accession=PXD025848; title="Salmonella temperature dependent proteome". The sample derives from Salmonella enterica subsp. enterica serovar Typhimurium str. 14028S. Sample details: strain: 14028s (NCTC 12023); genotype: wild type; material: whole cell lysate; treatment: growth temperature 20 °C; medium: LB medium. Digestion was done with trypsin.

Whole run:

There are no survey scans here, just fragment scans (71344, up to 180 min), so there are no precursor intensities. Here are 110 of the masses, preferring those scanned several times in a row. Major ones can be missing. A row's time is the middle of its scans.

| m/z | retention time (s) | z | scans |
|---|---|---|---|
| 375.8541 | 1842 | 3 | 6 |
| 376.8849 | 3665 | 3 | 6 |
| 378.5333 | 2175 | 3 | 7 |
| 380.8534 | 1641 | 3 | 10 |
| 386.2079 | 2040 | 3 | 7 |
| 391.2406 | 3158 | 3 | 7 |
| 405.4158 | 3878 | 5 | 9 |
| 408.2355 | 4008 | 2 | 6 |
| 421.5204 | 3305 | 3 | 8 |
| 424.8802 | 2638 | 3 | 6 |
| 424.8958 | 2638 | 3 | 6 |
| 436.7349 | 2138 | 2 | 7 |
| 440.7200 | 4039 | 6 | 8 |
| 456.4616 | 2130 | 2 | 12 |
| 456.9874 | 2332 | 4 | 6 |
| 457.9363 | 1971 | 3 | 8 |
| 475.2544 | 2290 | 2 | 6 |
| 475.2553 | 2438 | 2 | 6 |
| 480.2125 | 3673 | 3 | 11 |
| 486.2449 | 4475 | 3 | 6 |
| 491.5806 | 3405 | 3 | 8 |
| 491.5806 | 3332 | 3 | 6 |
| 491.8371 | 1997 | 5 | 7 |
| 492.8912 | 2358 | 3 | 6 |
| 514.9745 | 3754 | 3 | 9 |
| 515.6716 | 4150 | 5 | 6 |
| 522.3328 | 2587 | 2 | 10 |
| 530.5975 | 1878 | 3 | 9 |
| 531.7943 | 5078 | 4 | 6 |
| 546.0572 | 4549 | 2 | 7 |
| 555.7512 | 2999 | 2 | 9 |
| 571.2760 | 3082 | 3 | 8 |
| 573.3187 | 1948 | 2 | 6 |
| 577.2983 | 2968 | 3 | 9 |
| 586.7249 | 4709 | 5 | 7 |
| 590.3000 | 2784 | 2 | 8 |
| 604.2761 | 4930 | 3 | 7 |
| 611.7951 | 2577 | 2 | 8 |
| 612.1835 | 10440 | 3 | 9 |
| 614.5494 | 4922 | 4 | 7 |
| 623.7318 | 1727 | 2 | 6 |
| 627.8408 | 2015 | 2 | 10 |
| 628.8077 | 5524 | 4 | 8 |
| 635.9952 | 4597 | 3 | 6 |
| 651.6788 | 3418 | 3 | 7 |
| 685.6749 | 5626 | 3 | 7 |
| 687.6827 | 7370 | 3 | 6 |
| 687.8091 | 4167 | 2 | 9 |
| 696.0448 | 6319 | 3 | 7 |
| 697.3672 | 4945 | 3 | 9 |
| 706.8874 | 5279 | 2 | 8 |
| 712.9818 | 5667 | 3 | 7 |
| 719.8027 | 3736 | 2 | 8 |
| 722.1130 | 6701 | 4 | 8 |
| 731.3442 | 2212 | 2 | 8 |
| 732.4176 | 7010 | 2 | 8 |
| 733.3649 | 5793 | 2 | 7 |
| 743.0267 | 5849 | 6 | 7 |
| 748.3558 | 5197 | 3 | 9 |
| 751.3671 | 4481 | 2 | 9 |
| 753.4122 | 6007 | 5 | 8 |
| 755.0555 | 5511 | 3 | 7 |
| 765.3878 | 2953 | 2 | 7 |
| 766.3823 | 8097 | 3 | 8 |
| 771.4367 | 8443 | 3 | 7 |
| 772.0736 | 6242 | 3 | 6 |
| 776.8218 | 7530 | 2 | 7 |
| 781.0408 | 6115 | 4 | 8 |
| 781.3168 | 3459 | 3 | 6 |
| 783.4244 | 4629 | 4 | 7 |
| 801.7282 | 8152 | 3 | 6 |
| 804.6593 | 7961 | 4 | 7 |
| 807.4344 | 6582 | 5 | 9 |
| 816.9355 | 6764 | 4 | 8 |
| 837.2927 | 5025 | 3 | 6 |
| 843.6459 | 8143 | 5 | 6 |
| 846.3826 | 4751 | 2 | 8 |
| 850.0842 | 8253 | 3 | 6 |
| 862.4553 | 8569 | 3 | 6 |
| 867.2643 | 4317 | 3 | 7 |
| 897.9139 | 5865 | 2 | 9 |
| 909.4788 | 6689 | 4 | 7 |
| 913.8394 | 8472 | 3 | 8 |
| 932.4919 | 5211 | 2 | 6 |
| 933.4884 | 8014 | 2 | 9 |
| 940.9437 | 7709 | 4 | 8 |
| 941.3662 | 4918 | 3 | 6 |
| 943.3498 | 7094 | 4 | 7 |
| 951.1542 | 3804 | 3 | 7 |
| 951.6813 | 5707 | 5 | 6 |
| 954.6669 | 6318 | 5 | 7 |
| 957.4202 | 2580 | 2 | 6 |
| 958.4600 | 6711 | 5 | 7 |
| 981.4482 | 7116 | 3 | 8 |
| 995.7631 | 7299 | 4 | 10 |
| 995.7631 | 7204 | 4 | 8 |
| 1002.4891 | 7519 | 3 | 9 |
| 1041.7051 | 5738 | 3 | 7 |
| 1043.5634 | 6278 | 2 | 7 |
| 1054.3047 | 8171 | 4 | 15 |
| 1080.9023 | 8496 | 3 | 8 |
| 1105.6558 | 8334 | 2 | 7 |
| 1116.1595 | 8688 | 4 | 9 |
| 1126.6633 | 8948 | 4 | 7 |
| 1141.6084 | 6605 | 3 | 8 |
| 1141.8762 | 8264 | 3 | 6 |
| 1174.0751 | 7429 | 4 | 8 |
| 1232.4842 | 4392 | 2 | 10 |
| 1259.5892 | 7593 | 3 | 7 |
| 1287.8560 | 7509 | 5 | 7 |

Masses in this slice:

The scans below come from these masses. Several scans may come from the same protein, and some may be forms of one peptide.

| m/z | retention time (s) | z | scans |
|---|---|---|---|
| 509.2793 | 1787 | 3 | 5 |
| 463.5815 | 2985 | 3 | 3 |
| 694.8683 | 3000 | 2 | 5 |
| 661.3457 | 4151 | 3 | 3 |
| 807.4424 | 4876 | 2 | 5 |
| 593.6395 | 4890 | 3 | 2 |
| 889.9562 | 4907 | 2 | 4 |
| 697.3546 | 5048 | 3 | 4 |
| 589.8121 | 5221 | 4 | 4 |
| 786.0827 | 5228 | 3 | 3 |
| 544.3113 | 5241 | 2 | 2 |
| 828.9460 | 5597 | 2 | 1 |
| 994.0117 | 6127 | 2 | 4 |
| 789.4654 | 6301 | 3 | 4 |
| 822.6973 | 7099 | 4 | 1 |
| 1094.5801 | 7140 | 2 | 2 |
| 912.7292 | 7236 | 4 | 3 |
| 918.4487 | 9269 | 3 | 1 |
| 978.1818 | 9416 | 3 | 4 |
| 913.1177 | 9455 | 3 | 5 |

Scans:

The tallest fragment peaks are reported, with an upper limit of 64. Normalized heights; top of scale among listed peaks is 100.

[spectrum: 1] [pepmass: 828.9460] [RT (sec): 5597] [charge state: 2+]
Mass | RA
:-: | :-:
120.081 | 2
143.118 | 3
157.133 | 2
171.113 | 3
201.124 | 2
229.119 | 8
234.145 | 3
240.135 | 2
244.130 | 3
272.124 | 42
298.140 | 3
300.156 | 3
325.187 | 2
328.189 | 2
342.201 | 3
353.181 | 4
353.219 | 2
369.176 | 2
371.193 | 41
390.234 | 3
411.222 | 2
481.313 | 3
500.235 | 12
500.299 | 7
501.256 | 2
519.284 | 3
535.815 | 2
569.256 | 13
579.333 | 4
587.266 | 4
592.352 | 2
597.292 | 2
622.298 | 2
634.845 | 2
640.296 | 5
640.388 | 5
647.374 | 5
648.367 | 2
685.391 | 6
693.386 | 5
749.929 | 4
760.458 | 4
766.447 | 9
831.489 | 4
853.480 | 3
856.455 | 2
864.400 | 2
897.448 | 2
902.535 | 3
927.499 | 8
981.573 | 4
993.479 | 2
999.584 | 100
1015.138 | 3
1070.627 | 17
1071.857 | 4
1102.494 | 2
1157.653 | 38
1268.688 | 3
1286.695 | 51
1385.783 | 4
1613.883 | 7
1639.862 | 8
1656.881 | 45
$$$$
Likeliest peptide: [Carbamyl]-DLVESAPAALKEGVSK
Probability correct: 80%
Competing matches: nothing close
Peak assignments: 201.124 [int. VE-CO], 229.119 [int. VE], 234.145 [y2], 240.135 [int. APA], 244.130 [a2], 272.124 [b2], 342.201 [int. LVE], 353.181 [b3-H2O], 353.219 [int. PAAL], 371.193 [b3], 390.234 [y4], 481.313 [int. PAALK], 500.235 [b4], 500.299 [y10++], 519.284 [y5], 535.815 [y11++], 569.256 [b5-H2O], 579.333 [y12++], 587.266 [b5], 634.845 [y13-H2O++], 640.296 [b6-H2O], 647.374 [y6], 693.386 [y14++], 749.929 [y15++], 760.458 [y7], 831.489 [y8], 902.535 [y9], 981.573 [y10-H2O], 999.584 [y10], 1070.627 [y11], 1157.653 [y12], 1268.688 [y13-H2O], 1286.695 [y13], 1656.881 [p]

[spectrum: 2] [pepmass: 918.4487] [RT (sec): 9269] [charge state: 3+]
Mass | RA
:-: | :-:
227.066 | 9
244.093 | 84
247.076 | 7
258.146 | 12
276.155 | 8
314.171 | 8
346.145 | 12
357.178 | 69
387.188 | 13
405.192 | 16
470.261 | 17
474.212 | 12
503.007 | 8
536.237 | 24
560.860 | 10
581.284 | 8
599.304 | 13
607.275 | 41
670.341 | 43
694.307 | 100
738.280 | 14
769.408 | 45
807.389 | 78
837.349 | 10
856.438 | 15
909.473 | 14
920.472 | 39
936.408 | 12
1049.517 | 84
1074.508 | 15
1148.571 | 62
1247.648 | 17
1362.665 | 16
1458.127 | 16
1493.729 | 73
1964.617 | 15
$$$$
Likeliest peptide: DQIIEAVSAM[Oxidation]SVMDVVELISAMEEK
Probability correct: 98%
Competing matches: nothing close
Peak assignments: 227.066 [b2-NH3], 244.093 [b2], 247.076 [int. MD], 258.146 [y2-H2O], 276.155 [y2], 314.171 [int. IEA], 346.145 [int. VMD], 357.178 [b3], 387.188 [y3-H2O], 405.192 [y3], 470.261 [b4], 536.237 [y4], 581.284 [b5-H2O], 599.304 [b5], 607.275 [y5], 670.341 [b6], 694.307 [y6], 769.408 [b7], 807.389 [y7], 856.438 [b8], 909.473 [b9-H2O], 920.472 [y8], 1049.517 [y9], 1074.508 [b10], 1148.571 [y10], 1247.648 [y11], 1362.665 [y12], 1493.729 [y13]

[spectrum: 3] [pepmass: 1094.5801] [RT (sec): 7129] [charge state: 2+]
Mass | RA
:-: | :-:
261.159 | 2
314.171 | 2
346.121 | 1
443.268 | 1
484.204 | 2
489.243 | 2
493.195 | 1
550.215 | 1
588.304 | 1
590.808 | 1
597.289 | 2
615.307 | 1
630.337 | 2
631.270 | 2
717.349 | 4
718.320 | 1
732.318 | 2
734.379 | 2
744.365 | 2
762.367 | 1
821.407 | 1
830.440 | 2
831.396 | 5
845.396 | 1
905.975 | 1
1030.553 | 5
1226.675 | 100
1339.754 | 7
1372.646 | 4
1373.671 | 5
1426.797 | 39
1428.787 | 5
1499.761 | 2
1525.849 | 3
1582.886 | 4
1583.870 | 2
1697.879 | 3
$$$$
Likeliest peptide: IFTEDGVSIPVTVIEVEANR
Probability correct: 99%
Competing matches: nothing close
Peak assignments: 261.159 [b2], 489.243 [y4], 493.195 [int. FTED], 588.304 [y5], 717.349 [y6], 744.365 [b7-H2O], 762.367 [b7], 830.440 [y7], 831.396 [b8-H2O], 1030.553 [y9], 1226.675 [y11], 1339.754 [y12], 1426.797 [y13], 1525.849 [y14], 1582.886 [y15], 1697.879 [y16]

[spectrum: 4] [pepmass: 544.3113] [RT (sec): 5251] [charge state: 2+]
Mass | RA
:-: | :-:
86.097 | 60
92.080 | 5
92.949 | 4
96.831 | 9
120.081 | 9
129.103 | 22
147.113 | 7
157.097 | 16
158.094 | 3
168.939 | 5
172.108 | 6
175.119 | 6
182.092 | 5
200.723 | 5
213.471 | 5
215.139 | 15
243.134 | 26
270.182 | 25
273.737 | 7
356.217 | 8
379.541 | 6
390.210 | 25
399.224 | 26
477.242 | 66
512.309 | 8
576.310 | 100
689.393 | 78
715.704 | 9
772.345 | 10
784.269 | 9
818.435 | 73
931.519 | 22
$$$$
Likeliest peptide: GVLEIVSGASR
Probability correct: 99%
Competing matches: nothing close
Peak assignments: 86.097 [immonium L/I], 129.103 [a2], 157.097 [b2], 158.094 [y1-NH3], 175.119 [y1], 215.139 [int. LE-CO], 243.134 [int. LE], 270.182 [b3], 356.217 [int. LEI], 390.210 [y4], 399.224 [b4], 477.242 [y5], 512.309 [b5], 576.310 [y6], 689.393 [y7], 818.435 [y8], 931.519 [y9]

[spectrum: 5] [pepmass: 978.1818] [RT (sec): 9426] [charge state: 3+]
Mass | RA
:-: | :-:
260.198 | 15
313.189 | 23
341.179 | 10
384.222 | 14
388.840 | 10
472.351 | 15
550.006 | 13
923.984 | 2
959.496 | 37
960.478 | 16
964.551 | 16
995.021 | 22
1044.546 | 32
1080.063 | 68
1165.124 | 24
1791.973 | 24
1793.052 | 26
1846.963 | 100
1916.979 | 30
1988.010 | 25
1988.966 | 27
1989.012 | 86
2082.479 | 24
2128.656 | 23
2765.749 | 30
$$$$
Likeliest peptide: FGVSAAAAVAVAAGPAEAAEEKTEFDVILK
Probability correct: 90%
Competing matches: nothing close
Peak assignments: 260.198 [y2], 313.189 [int. AAAV], 472.351 [y4], 923.984 [y17++], 959.496 [y18++], 964.551 [y8], 995.021 [y19++], 1044.546 [y20++], 1080.063 [y21++], 1165.124 [y23++], 1846.963 [y17], 1989.012 [y19]

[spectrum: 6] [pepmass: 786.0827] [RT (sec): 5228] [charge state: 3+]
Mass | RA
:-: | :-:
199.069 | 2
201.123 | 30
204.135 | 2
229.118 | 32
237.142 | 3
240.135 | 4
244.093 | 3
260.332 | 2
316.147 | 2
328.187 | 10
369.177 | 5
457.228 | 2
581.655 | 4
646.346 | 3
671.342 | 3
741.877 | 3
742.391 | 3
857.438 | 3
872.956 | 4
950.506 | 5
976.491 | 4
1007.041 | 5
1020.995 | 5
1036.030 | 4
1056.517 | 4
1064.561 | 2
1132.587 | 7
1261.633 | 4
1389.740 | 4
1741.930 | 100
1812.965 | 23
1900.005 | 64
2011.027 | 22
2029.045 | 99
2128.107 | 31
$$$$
Likeliest peptide: DLVESAPAALKEGVSKDDAEALK
Probability correct: 90%
Competing matches: nothing close
Peak assignments: 201.123 [a2], 229.118 [b2], 240.135 [int. APA], 328.187 [b3], 457.228 [b4], 646.346 [y6], 950.506 [y19++], 976.491 [y9], 1064.561 [y21++], 1132.587 [y11], 1261.633 [y12], 1389.740 [y13], 1741.930 [y17], 1812.965 [y18], 1900.005 [y19], 2011.027 [y20-H2O], 2029.045 [y20], 2128.107 [y21]

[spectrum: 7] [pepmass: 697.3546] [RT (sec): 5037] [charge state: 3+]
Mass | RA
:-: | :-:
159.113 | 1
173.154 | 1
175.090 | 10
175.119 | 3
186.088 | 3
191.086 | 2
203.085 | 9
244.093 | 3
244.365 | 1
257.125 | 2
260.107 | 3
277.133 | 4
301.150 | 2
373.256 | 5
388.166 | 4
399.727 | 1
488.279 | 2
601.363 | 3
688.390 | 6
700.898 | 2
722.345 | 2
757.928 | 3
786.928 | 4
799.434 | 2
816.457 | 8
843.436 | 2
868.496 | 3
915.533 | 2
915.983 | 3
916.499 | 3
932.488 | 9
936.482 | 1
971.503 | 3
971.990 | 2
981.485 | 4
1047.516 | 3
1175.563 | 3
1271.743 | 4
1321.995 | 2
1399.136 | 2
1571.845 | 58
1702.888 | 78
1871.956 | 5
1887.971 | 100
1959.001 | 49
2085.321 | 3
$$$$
Likeliest peptide: MAGQMGNERVTVQSLDVVR
Probability correct: 99%
Competing matches: nothing close
Peak assignments: 175.090 [a2], 175.119 [y1], 186.088 [int. GQ], 203.085 [b2], 244.093 [int. NE], 257.125 [int. AGQ], 260.107 [b3], 373.256 [y3], 388.166 [b4], 399.727 [y7-H2O++], 488.279 [y4], 601.363 [y5], 688.390 [y6], 700.898 [y12++], 757.928 [y13++], 799.434 [y7-NH3], 816.457 [y7], 843.436 [y15-NH3++], 915.533 [y8], 915.983 [y16++], 971.503 [y18-NH3++], 1271.743 [y11], 1571.845 [y14], 1702.888 [y15], 1887.971 [y17], 1959.001 [y18]

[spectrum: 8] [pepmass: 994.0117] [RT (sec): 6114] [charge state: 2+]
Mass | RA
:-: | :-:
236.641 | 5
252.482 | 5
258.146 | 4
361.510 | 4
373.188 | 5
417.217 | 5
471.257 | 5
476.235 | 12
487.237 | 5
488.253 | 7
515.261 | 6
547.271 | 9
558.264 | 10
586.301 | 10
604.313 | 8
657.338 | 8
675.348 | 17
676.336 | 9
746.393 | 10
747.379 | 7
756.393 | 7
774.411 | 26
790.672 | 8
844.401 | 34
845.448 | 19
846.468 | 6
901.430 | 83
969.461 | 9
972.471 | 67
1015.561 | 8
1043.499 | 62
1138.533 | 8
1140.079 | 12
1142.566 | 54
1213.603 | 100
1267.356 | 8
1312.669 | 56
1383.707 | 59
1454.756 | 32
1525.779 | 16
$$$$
Likeliest peptide: FGVSAAAAVAVAAGPAEAAEEK
Probability correct: 99%
Competing matches: nothing close
Peak assignments: 258.146 [y2-H2O], 373.188 [b4-H2O], 476.235 [y4], 515.261 [b6-H2O], 547.271 [y5], 586.301 [b7-H2O], 604.313 [b7], 657.338 [b8-H2O], 675.348 [b8], 756.393 [b9-H2O], 774.411 [b9], 844.401 [y8], 845.448 [b10], 901.430 [y9], 972.471 [y10], 1015.561 [b12], 1043.499 [y11], 1142.566 [y12], 1213.603 [y13], 1312.669 [y14], 1383.707 [y15], 1454.756 [y16], 1525.779 [y17]

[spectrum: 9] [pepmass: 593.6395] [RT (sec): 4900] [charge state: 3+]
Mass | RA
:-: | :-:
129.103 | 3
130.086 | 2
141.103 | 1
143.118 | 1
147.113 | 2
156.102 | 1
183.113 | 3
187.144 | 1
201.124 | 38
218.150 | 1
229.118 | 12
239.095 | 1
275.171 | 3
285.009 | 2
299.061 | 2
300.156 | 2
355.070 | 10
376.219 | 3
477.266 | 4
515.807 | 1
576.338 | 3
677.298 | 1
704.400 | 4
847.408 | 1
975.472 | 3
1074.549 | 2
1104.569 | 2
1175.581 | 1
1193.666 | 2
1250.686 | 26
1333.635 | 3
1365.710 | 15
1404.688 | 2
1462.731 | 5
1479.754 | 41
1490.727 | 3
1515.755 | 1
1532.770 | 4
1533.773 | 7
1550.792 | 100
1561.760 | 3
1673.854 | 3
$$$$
Likeliest peptide: DLANDGYRAVQVTTGAK
Probability correct: 99%
Competing matches: nothing close
Peak assignments: 129.103 [y1-H2O], 130.086 [y1-NH3], 147.113 [y1], 201.124 [a2], 218.150 [y2], 229.118 [b2], 275.171 [y3], 300.156 [b3], 376.219 [y4], 477.266 [y5], 515.807 [y10++], 576.338 [y6], 704.400 [y7], 1193.666 [y11], 1250.686 [y12], 1365.710 [y13], 1462.731 [y14-NH3], 1479.754 [y14], 1532.770 [y15-H2O], 1533.773 [y15-NH3], 1550.792 [y15], 1561.760 [b15]

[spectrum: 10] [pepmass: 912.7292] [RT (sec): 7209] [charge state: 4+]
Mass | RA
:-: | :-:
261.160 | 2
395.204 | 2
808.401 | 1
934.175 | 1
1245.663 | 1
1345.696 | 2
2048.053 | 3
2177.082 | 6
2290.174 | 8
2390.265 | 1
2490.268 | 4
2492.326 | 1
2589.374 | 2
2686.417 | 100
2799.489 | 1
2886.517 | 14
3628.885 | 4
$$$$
Against scan 3, this peptide measures about 1459.74 Da heavier. The peaks in common include that scan's b2. Shifted by that mass: that scan's y5 to 2048.053 (y18 here), y6 to 2177.082 (y19 here), y7 to 2290.174 (y20 here), y9 to 2490.268 (y22 here), y11 to 2686.417 (y24 here).
Likeliest peptide: IFTEDGVSIPVTVIEVEANRVTQVKDLANDGYR
Probability correct: 90%
Competing matches: nothing close
Peak assignments: 261.160 [b2], 395.204 [y3], 808.401 [y7], 1245.663 [y22++], 2048.053 [y18], 2177.082 [y19], 2290.174 [y20], 2490.268 [y22], 2589.374 [y23], 2686.417 [y24], 2799.489 [y25], 2886.517 [y26]

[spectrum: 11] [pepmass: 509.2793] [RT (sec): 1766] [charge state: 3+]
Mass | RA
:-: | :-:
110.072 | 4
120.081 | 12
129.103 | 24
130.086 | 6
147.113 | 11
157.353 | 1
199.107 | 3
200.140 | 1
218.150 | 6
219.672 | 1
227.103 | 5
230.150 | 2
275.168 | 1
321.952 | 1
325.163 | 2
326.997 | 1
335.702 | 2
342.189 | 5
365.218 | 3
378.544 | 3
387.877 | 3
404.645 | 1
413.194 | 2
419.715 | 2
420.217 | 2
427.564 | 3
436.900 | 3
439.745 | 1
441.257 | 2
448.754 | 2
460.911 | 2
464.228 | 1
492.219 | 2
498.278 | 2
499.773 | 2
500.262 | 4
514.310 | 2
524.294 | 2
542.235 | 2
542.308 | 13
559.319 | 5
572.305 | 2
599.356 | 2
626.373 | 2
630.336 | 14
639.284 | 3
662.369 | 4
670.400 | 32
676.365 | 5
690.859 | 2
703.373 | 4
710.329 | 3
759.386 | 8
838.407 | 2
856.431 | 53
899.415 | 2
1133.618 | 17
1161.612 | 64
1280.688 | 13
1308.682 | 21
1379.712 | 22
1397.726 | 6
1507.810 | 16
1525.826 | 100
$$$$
Likeliest peptide: ANRVTKPEAGHFAK
Probability correct: 99%
Competing matches: nothing close
Peak assignments: 110.072 [immonium H], 120.081 [immonium F], 129.103 [y1-H2O], 130.086 [y1-NH3], 147.113 [y1], 199.107 [int. PE-CO], 200.140 [y2-H2O], 218.150 [y2], 227.103 [int. PE], 230.150 [int. TK], 325.163 [b3-NH3], 335.702 [b6++], 342.189 [b3], 365.218 [y3], 413.194 [int. AGHF], 419.715 [y8-H2O++], 439.745 [b8-H2O++], 441.257 [b4], 448.754 [b8++], 492.219 [int. PEAGH], 514.310 [a5], 524.294 [b5-H2O], 542.308 [b5], 572.305 [b11-H2O++], 630.336 [y6], 662.369 [y12-NH3++], 670.400 [b6], 759.386 [y7], 856.431 [y8], 1133.618 [a11], 1161.612 [b11], 1280.688 [a12], 1308.682 [b12], 1379.712 [b13], 1525.826 [p]

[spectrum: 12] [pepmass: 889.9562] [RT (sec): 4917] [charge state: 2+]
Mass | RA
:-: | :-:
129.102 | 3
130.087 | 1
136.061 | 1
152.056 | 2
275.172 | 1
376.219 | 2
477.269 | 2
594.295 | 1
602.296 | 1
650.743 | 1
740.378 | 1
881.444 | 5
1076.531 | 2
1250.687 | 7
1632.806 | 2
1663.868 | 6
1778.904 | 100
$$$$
Same neutral mass as scan 9, at another charge and at about the same time. The peaks in common include that scan's y3, y4, y5 and y12.
Likeliest peptide: DLANDGYRAVQVTTGAK
Probability correct: 99%
Competing matches: nothing close
Peak assignments: 129.102 [y1-H2O], 130.087 [y1-NH3], 275.172 [y3], 376.219 [y4], 477.269 [y5], 602.296 [b11++], 740.378 [y14++], 881.444 [p-NH3++], 1250.687 [y12], 1632.806 [b16], 1663.868 [y16], 1778.904 [p]

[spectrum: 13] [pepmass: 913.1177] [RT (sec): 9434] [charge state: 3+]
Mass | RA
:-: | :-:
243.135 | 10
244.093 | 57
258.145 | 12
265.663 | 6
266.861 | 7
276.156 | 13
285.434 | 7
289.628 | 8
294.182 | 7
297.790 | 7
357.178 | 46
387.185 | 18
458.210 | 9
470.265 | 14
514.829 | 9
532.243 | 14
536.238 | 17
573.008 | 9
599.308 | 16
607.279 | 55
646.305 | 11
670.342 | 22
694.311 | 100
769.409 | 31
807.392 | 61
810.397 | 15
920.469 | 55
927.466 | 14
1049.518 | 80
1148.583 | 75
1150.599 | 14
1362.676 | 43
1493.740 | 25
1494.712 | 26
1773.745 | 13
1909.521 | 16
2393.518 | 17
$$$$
Compared with scan 2, the neutral mass is about 15.99 Da lighter. Shared peaks include that scan's y5, y6, y7, y8, y9, y10, y12 and y13.
Likeliest peptide: DQIIEAVSAMSVMDVVELISAMEEK
Probability correct: 98%
Competing matches: nothing close
Peak assignments: 243.135 [int. IE], 244.093 [b2], 258.145 [y2-H2O], 276.156 [y2], 357.178 [b3], 387.185 [y3-H2O], 470.265 [b4], 536.238 [y4], 599.308 [b5], 607.279 [y5], 670.342 [b6], 694.311 [y6], 769.409 [b7], 807.392 [y7], 920.469 [y8], 927.466 [b9], 1049.518 [y9], 1148.583 [y10], 1362.676 [y12], 1493.740 [y13]

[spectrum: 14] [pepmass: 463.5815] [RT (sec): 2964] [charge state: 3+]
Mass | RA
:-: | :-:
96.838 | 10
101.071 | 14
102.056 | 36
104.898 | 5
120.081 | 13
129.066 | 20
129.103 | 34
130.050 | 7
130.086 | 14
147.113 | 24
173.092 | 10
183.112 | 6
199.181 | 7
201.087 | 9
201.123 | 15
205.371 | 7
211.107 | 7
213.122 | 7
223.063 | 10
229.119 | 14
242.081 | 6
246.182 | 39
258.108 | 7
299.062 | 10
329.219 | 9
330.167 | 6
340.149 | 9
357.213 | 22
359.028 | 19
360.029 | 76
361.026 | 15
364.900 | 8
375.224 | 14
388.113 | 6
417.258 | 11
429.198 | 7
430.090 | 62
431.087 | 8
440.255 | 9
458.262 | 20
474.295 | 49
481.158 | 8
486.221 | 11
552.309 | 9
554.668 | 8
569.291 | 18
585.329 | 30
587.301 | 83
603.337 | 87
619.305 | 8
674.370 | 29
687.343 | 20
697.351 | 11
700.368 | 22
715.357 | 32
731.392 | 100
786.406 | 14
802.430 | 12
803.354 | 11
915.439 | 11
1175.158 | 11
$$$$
Likeliest peptide: KSLEEAGAEVEVK
Probability correct: 99%
Competing matches: nothing close
Peak assignments: 101.071 [int. AG-CO], 102.056 [immonium E], 129.066 [int. AG], 129.103 [y1-H2O], 130.086 [y1-NH3], 147.113 [y1], 173.092 [int. EA-CO], 183.112 [int. SL-H2O], 201.087 [int. EA], 201.123 [int. SL], 211.107 [int. EV-H2O], 229.119 [int. EV], 246.182 [y2], 258.108 [int. EAG], 329.219 [b3], 330.167 [int. SLE], 357.213 [y3-H2O], 375.224 [y3], 429.198 [int. AEVE], 440.255 [b4-H2O], 458.262 [b4], 474.295 [y4], 569.291 [b5-H2O], 585.329 [y5-H2O], 587.301 [b5], 603.337 [y5], 674.370 [y6], 697.351 [b7-H2O], 715.357 [b7], 731.392 [y7], 786.406 [b8], 802.430 [y8], 915.439 [b9]

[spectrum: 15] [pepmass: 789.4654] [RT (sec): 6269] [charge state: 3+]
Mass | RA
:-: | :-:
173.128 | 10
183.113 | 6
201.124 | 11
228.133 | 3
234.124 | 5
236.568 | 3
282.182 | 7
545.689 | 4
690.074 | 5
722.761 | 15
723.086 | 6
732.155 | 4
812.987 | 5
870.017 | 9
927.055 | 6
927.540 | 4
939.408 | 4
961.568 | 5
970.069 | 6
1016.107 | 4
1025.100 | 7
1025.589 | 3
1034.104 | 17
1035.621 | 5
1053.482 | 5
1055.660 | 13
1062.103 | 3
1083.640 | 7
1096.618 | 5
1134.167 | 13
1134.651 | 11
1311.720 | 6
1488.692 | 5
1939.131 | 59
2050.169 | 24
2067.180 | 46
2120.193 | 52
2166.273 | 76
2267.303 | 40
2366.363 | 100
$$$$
Likeliest peptide: VTVQSLDVVRVDAERNLLLVK
Probability correct: 90%
Competing matches: nothing close
Peak assignments: 173.128 [a2], 183.113 [b2-H2O], 201.124 [b2], 228.133 [int. VQ], 282.182 [b3-H2O], 722.761 [y19+++], 870.017 [y15++], 961.568 [y17-NH3++], 970.069 [y17++], 1025.100 [y18-H2O++], 1025.589 [y18-NH3++], 1034.104 [y18++], 1055.660 [y9], 1083.640 [y19++], 1134.167 [y20++], 1311.720 [b12], 1939.131 [y17], 2050.169 [y18-NH3], 2067.180 [y18], 2166.273 [y19], 2267.303 [y20]

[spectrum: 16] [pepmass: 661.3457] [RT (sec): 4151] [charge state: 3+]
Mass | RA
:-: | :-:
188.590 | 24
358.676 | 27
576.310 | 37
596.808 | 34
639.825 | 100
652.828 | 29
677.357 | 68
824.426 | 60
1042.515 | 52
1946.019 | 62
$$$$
Likeliest peptide: QVQPQHVNQVFTGVGTSR
Probability correct: 60%
Competing matches: nothing close
Peak assignments: 576.310 [y6], 677.357 [y7], 824.426 [y8], 1042.515 [b9-NH3]

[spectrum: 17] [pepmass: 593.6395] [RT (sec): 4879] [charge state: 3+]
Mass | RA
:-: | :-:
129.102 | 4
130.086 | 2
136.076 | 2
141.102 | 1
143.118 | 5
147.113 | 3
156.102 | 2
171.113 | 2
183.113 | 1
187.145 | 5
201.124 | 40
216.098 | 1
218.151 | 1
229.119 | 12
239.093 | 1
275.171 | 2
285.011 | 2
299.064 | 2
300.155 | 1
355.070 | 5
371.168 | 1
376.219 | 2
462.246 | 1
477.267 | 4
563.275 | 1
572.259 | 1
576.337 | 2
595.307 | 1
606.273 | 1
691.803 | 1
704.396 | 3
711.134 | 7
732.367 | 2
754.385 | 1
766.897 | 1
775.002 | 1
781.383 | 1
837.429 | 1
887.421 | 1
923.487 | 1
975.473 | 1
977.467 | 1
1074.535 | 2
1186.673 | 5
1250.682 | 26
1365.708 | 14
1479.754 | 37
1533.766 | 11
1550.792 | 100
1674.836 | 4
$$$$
Same precursor as scan 9 and at about the same time. Recurring here: that scan's y4, y5, y6, y7, y12, y13, y14 and y15.
Likeliest peptide: DLANDGYRAVQVTTGAK
Probability correct: 99%
Competing matches: nothing close
Peak assignments: 129.102 [y1-H2O], 130.086 [y1-NH3], 136.076 [immonium Y], 143.118 [int. AV-CO], 147.113 [y1], 171.113 [int. AV], 201.124 [a2], 218.151 [y2], 229.119 [b2], 275.171 [y3], 300.155 [b3], 376.219 [y4], 477.267 [y5], 576.337 [y6], 704.396 [y7], 766.897 [y15-H2O++], 781.383 [b15++], 1250.682 [y12], 1365.708 [y13], 1479.754 [y14], 1533.766 [y15-NH3], 1550.792 [y15]

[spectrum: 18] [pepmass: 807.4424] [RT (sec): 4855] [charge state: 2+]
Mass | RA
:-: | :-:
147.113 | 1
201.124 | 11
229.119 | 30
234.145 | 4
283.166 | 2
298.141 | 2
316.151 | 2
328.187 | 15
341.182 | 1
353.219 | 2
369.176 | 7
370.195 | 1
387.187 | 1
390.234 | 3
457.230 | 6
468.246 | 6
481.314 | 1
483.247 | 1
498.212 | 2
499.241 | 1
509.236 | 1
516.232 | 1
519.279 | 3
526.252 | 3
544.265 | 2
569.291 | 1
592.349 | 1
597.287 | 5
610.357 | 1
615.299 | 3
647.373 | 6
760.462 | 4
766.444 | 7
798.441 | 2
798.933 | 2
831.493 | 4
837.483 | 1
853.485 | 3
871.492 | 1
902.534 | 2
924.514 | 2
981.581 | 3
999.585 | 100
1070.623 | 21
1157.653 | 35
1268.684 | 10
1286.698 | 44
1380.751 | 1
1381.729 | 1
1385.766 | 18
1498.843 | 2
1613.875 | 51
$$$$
Against scan 6, this peptide measures about 742.36 Da lighter. Shared peaks include scan 6's b2, b3 and b4. Moved by the same mass: that scan's y11 to 390.234 (y4 here), y12 to 519.279 (y5 here), y13 to 647.373 (y6 here), y17 to 999.585 (y10 here), y18 to 1070.623 (y11 here).
Likeliest peptide: DLVESAPAALKEGVSK
Probability correct: 99%
Competing matches: nothing close
Peak assignments: 147.113 [y1], 201.124 [a2], 229.119 [b2], 234.145 [y2], 298.141 [int. VES-H2O], 316.151 [int. VES], 328.187 [b3], 353.219 [int. PAAL], 387.187 [int. VESA], 390.234 [y4], 457.230 [b4], 481.314 [int. PAALK], 519.279 [y5], 526.252 [b5-H2O], 544.265 [b5], 597.287 [b6-H2O], 610.357 [int. PAALKE], 615.299 [b6], 647.373 [y6], 760.462 [y7], 798.441 [p-H2O++], 798.933 [p-NH3++], 831.493 [y8], 902.534 [y9], 981.581 [y10-H2O], 999.585 [y10], 1070.623 [y11], 1157.653 [y12], 1268.684 [y13-H2O], 1286.698 [y13], 1380.751 [b14], 1385.766 [y14], 1498.843 [y15], 1613.875 [p]

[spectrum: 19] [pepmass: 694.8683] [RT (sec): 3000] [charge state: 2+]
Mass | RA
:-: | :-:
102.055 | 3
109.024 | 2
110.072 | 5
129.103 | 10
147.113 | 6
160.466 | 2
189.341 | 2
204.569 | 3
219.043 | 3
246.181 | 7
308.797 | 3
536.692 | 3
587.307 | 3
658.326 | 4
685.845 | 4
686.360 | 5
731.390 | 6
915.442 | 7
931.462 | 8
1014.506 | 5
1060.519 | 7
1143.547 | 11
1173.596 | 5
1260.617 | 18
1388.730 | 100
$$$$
The same neutral mass as scan 14, at another charge. Shared peaks include scan 14's b5, b9, y1, y2 and y7.
Likeliest peptide: KSLEEAGAEVEVK
Probability correct: 99%
Competing matches: nothing close
Peak assignments: 102.055 [immonium E], 129.103 [y1-H2O], 147.113 [y1], 246.181 [y2], 587.307 [b5], 686.360 [p-NH3++], 731.390 [y7], 915.442 [b9], 931.462 [y9], 1014.506 [b10], 1060.519 [y10], 1143.547 [b11], 1173.596 [y11], 1260.617 [y12], 1388.730 [p]

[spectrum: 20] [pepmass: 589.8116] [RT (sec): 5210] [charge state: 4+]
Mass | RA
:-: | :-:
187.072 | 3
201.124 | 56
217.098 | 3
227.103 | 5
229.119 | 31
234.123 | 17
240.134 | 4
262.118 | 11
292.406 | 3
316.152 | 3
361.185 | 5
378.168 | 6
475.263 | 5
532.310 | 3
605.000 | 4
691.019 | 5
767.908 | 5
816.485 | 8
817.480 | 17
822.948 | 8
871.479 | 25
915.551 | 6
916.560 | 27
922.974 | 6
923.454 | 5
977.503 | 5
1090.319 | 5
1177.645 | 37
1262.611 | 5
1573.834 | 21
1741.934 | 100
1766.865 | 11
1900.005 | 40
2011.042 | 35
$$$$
Same neutral mass as scan 6, in a different charge state and at about the same time. Shared peaks include scan 6's b2, y17 and y19.
Likeliest peptide: DLVESAPAALKEGVSKDDAEALK
Probability correct: 90%
Competing matches: nothing close
Peak assignments: 187.072 [int. EG], 201.124 [a2], 229.119 [b2], 240.134 [int. APA], 316.152 [int. VES], 605.000 [y18+++], 822.948 [y16++], 871.479 [y17++], 1573.834 [y15], 1741.934 [y17], 1900.005 [y19], 2011.042 [y20-H2O]

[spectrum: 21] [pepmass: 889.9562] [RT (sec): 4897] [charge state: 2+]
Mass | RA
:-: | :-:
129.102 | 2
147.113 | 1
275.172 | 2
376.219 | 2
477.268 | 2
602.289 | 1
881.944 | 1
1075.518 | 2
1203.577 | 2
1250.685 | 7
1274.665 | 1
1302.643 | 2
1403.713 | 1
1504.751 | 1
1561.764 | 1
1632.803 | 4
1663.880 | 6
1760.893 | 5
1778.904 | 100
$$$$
The same precursor as scan 12 and at about the same time. Recurring here: that scan's b11++, b16, y3, y4, y5, y12 and y16.
Likeliest peptide: DLANDGYRAVQVTTGAK
Probability correct: 99%
Competing matches: nothing close
Peak assignments: 129.102 [y1-H2O], 147.113 [y1], 275.172 [y3], 376.219 [y4], 477.268 [y5], 602.289 [b11++], 1075.518 [b10], 1203.577 [b11], 1250.685 [y12], 1302.643 [b12], 1504.751 [b14], 1561.764 [b15], 1632.803 [b16], 1663.880 [y16], 1778.904 [p]

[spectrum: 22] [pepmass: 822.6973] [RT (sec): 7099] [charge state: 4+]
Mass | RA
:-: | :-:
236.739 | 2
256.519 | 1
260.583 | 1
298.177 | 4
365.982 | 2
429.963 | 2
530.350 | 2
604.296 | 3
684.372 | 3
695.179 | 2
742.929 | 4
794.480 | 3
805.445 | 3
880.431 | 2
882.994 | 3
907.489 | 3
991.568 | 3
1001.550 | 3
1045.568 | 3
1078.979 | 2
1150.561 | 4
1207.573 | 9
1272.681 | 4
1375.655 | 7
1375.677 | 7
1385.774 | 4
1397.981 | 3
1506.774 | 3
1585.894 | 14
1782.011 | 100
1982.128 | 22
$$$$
Likeliest peptide: VGMTRIFTEDGVSIPVTVIEVEANRVTQVK
Probability correct: 90%
Competing matches: nothing close
Peak assignments: 298.177 [int. SIP], 604.296 [b11++], 742.929 [y13++], 805.445 [b7], 882.994 [y16-NH3++], 991.568 [y18++], 1150.561 [b10], 1207.573 [b11], 1272.681 [y11], 1375.677 [b13-H2O], 1385.774 [y12], 1506.774 [b14], 1585.894 [y14], 1782.011 [y16], 1982.128 [y18]

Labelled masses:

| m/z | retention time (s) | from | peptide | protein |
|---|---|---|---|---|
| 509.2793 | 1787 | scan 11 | ANRVTKPEAGHFAK | rplC |
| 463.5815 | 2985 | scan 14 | KSLEEAGAEVEVK | rplL |
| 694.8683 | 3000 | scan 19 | KSLEEAGAEVEVK | rplL |
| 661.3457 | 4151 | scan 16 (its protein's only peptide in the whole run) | QVQPQHVNQVFTGVGTSR (uncertain) | 4-hydroxy-2-oxoglutarate aldolase (A0A0F6BAX0), if the peptide is right (rests on one peptide) |
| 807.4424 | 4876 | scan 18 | DLVESAPAALKEGVSK | rplL |
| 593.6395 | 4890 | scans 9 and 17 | DLANDGYRAVQVTTGAK | rplC |
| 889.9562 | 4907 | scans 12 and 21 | DLANDGYRAVQVTTGAK | rplC |
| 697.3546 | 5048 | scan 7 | MAGQMGNERVTVQSLDVVR | rplC |
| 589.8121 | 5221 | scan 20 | DLVESAPAALKEGVSKDDAEALK | rplL |
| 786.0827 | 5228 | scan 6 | DLVESAPAALKEGVSKDDAEALK | rplL |
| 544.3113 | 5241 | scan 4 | GVLEIVSGASR | lexA |
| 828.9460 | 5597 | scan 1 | [Carbamyl]-DLVESAPAALKEGVSK (uncertain) | rplL, if the peptide is right |
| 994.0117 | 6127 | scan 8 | FGVSAAAAVAVAAGPAEAAEEK | rplL |
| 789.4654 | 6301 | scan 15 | VTVQSLDVVRVDAERNLLLVK | rplC |
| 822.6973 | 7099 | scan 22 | VGMTRIFTEDGVSIPVTVIEVEANRVTQVK | rplC |
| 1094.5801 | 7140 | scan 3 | IFTEDGVSIPVTVIEVEANR | rplC |
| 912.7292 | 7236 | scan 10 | IFTEDGVSIPVTVIEVEANRVTQVKDLANDGYR | rplC |
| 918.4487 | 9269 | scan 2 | DQIIEAVSAM[Oxidation]SVMDVVELISAMEEK | rplL |
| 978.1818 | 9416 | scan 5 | FGVSAAAAVAVAAGPAEAAEEKTEFDVILK | rplL |
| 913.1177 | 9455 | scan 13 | DQIIEAVSAMSVMDVVELISAMEEK | rplL |

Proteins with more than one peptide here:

- Scans 2, 5, 6, 8, 13, 14, 18, 19 and 20: 6 peptides of Large ribosomal subunit protein bL12 (rplL, P0A299). These scans cover residues 6-60 and 86-121 of its 121 residues. Scan 1 may belong here too.
- Scans 3, 7, 9, 10, 11, 12, 15, 17, 21 and 22: 7 peptides of Large ribosomal subunit protein uL3 (rplC, P60446). These scans cover residues 9-55, 57-70 and 161-190 of its 209 residues.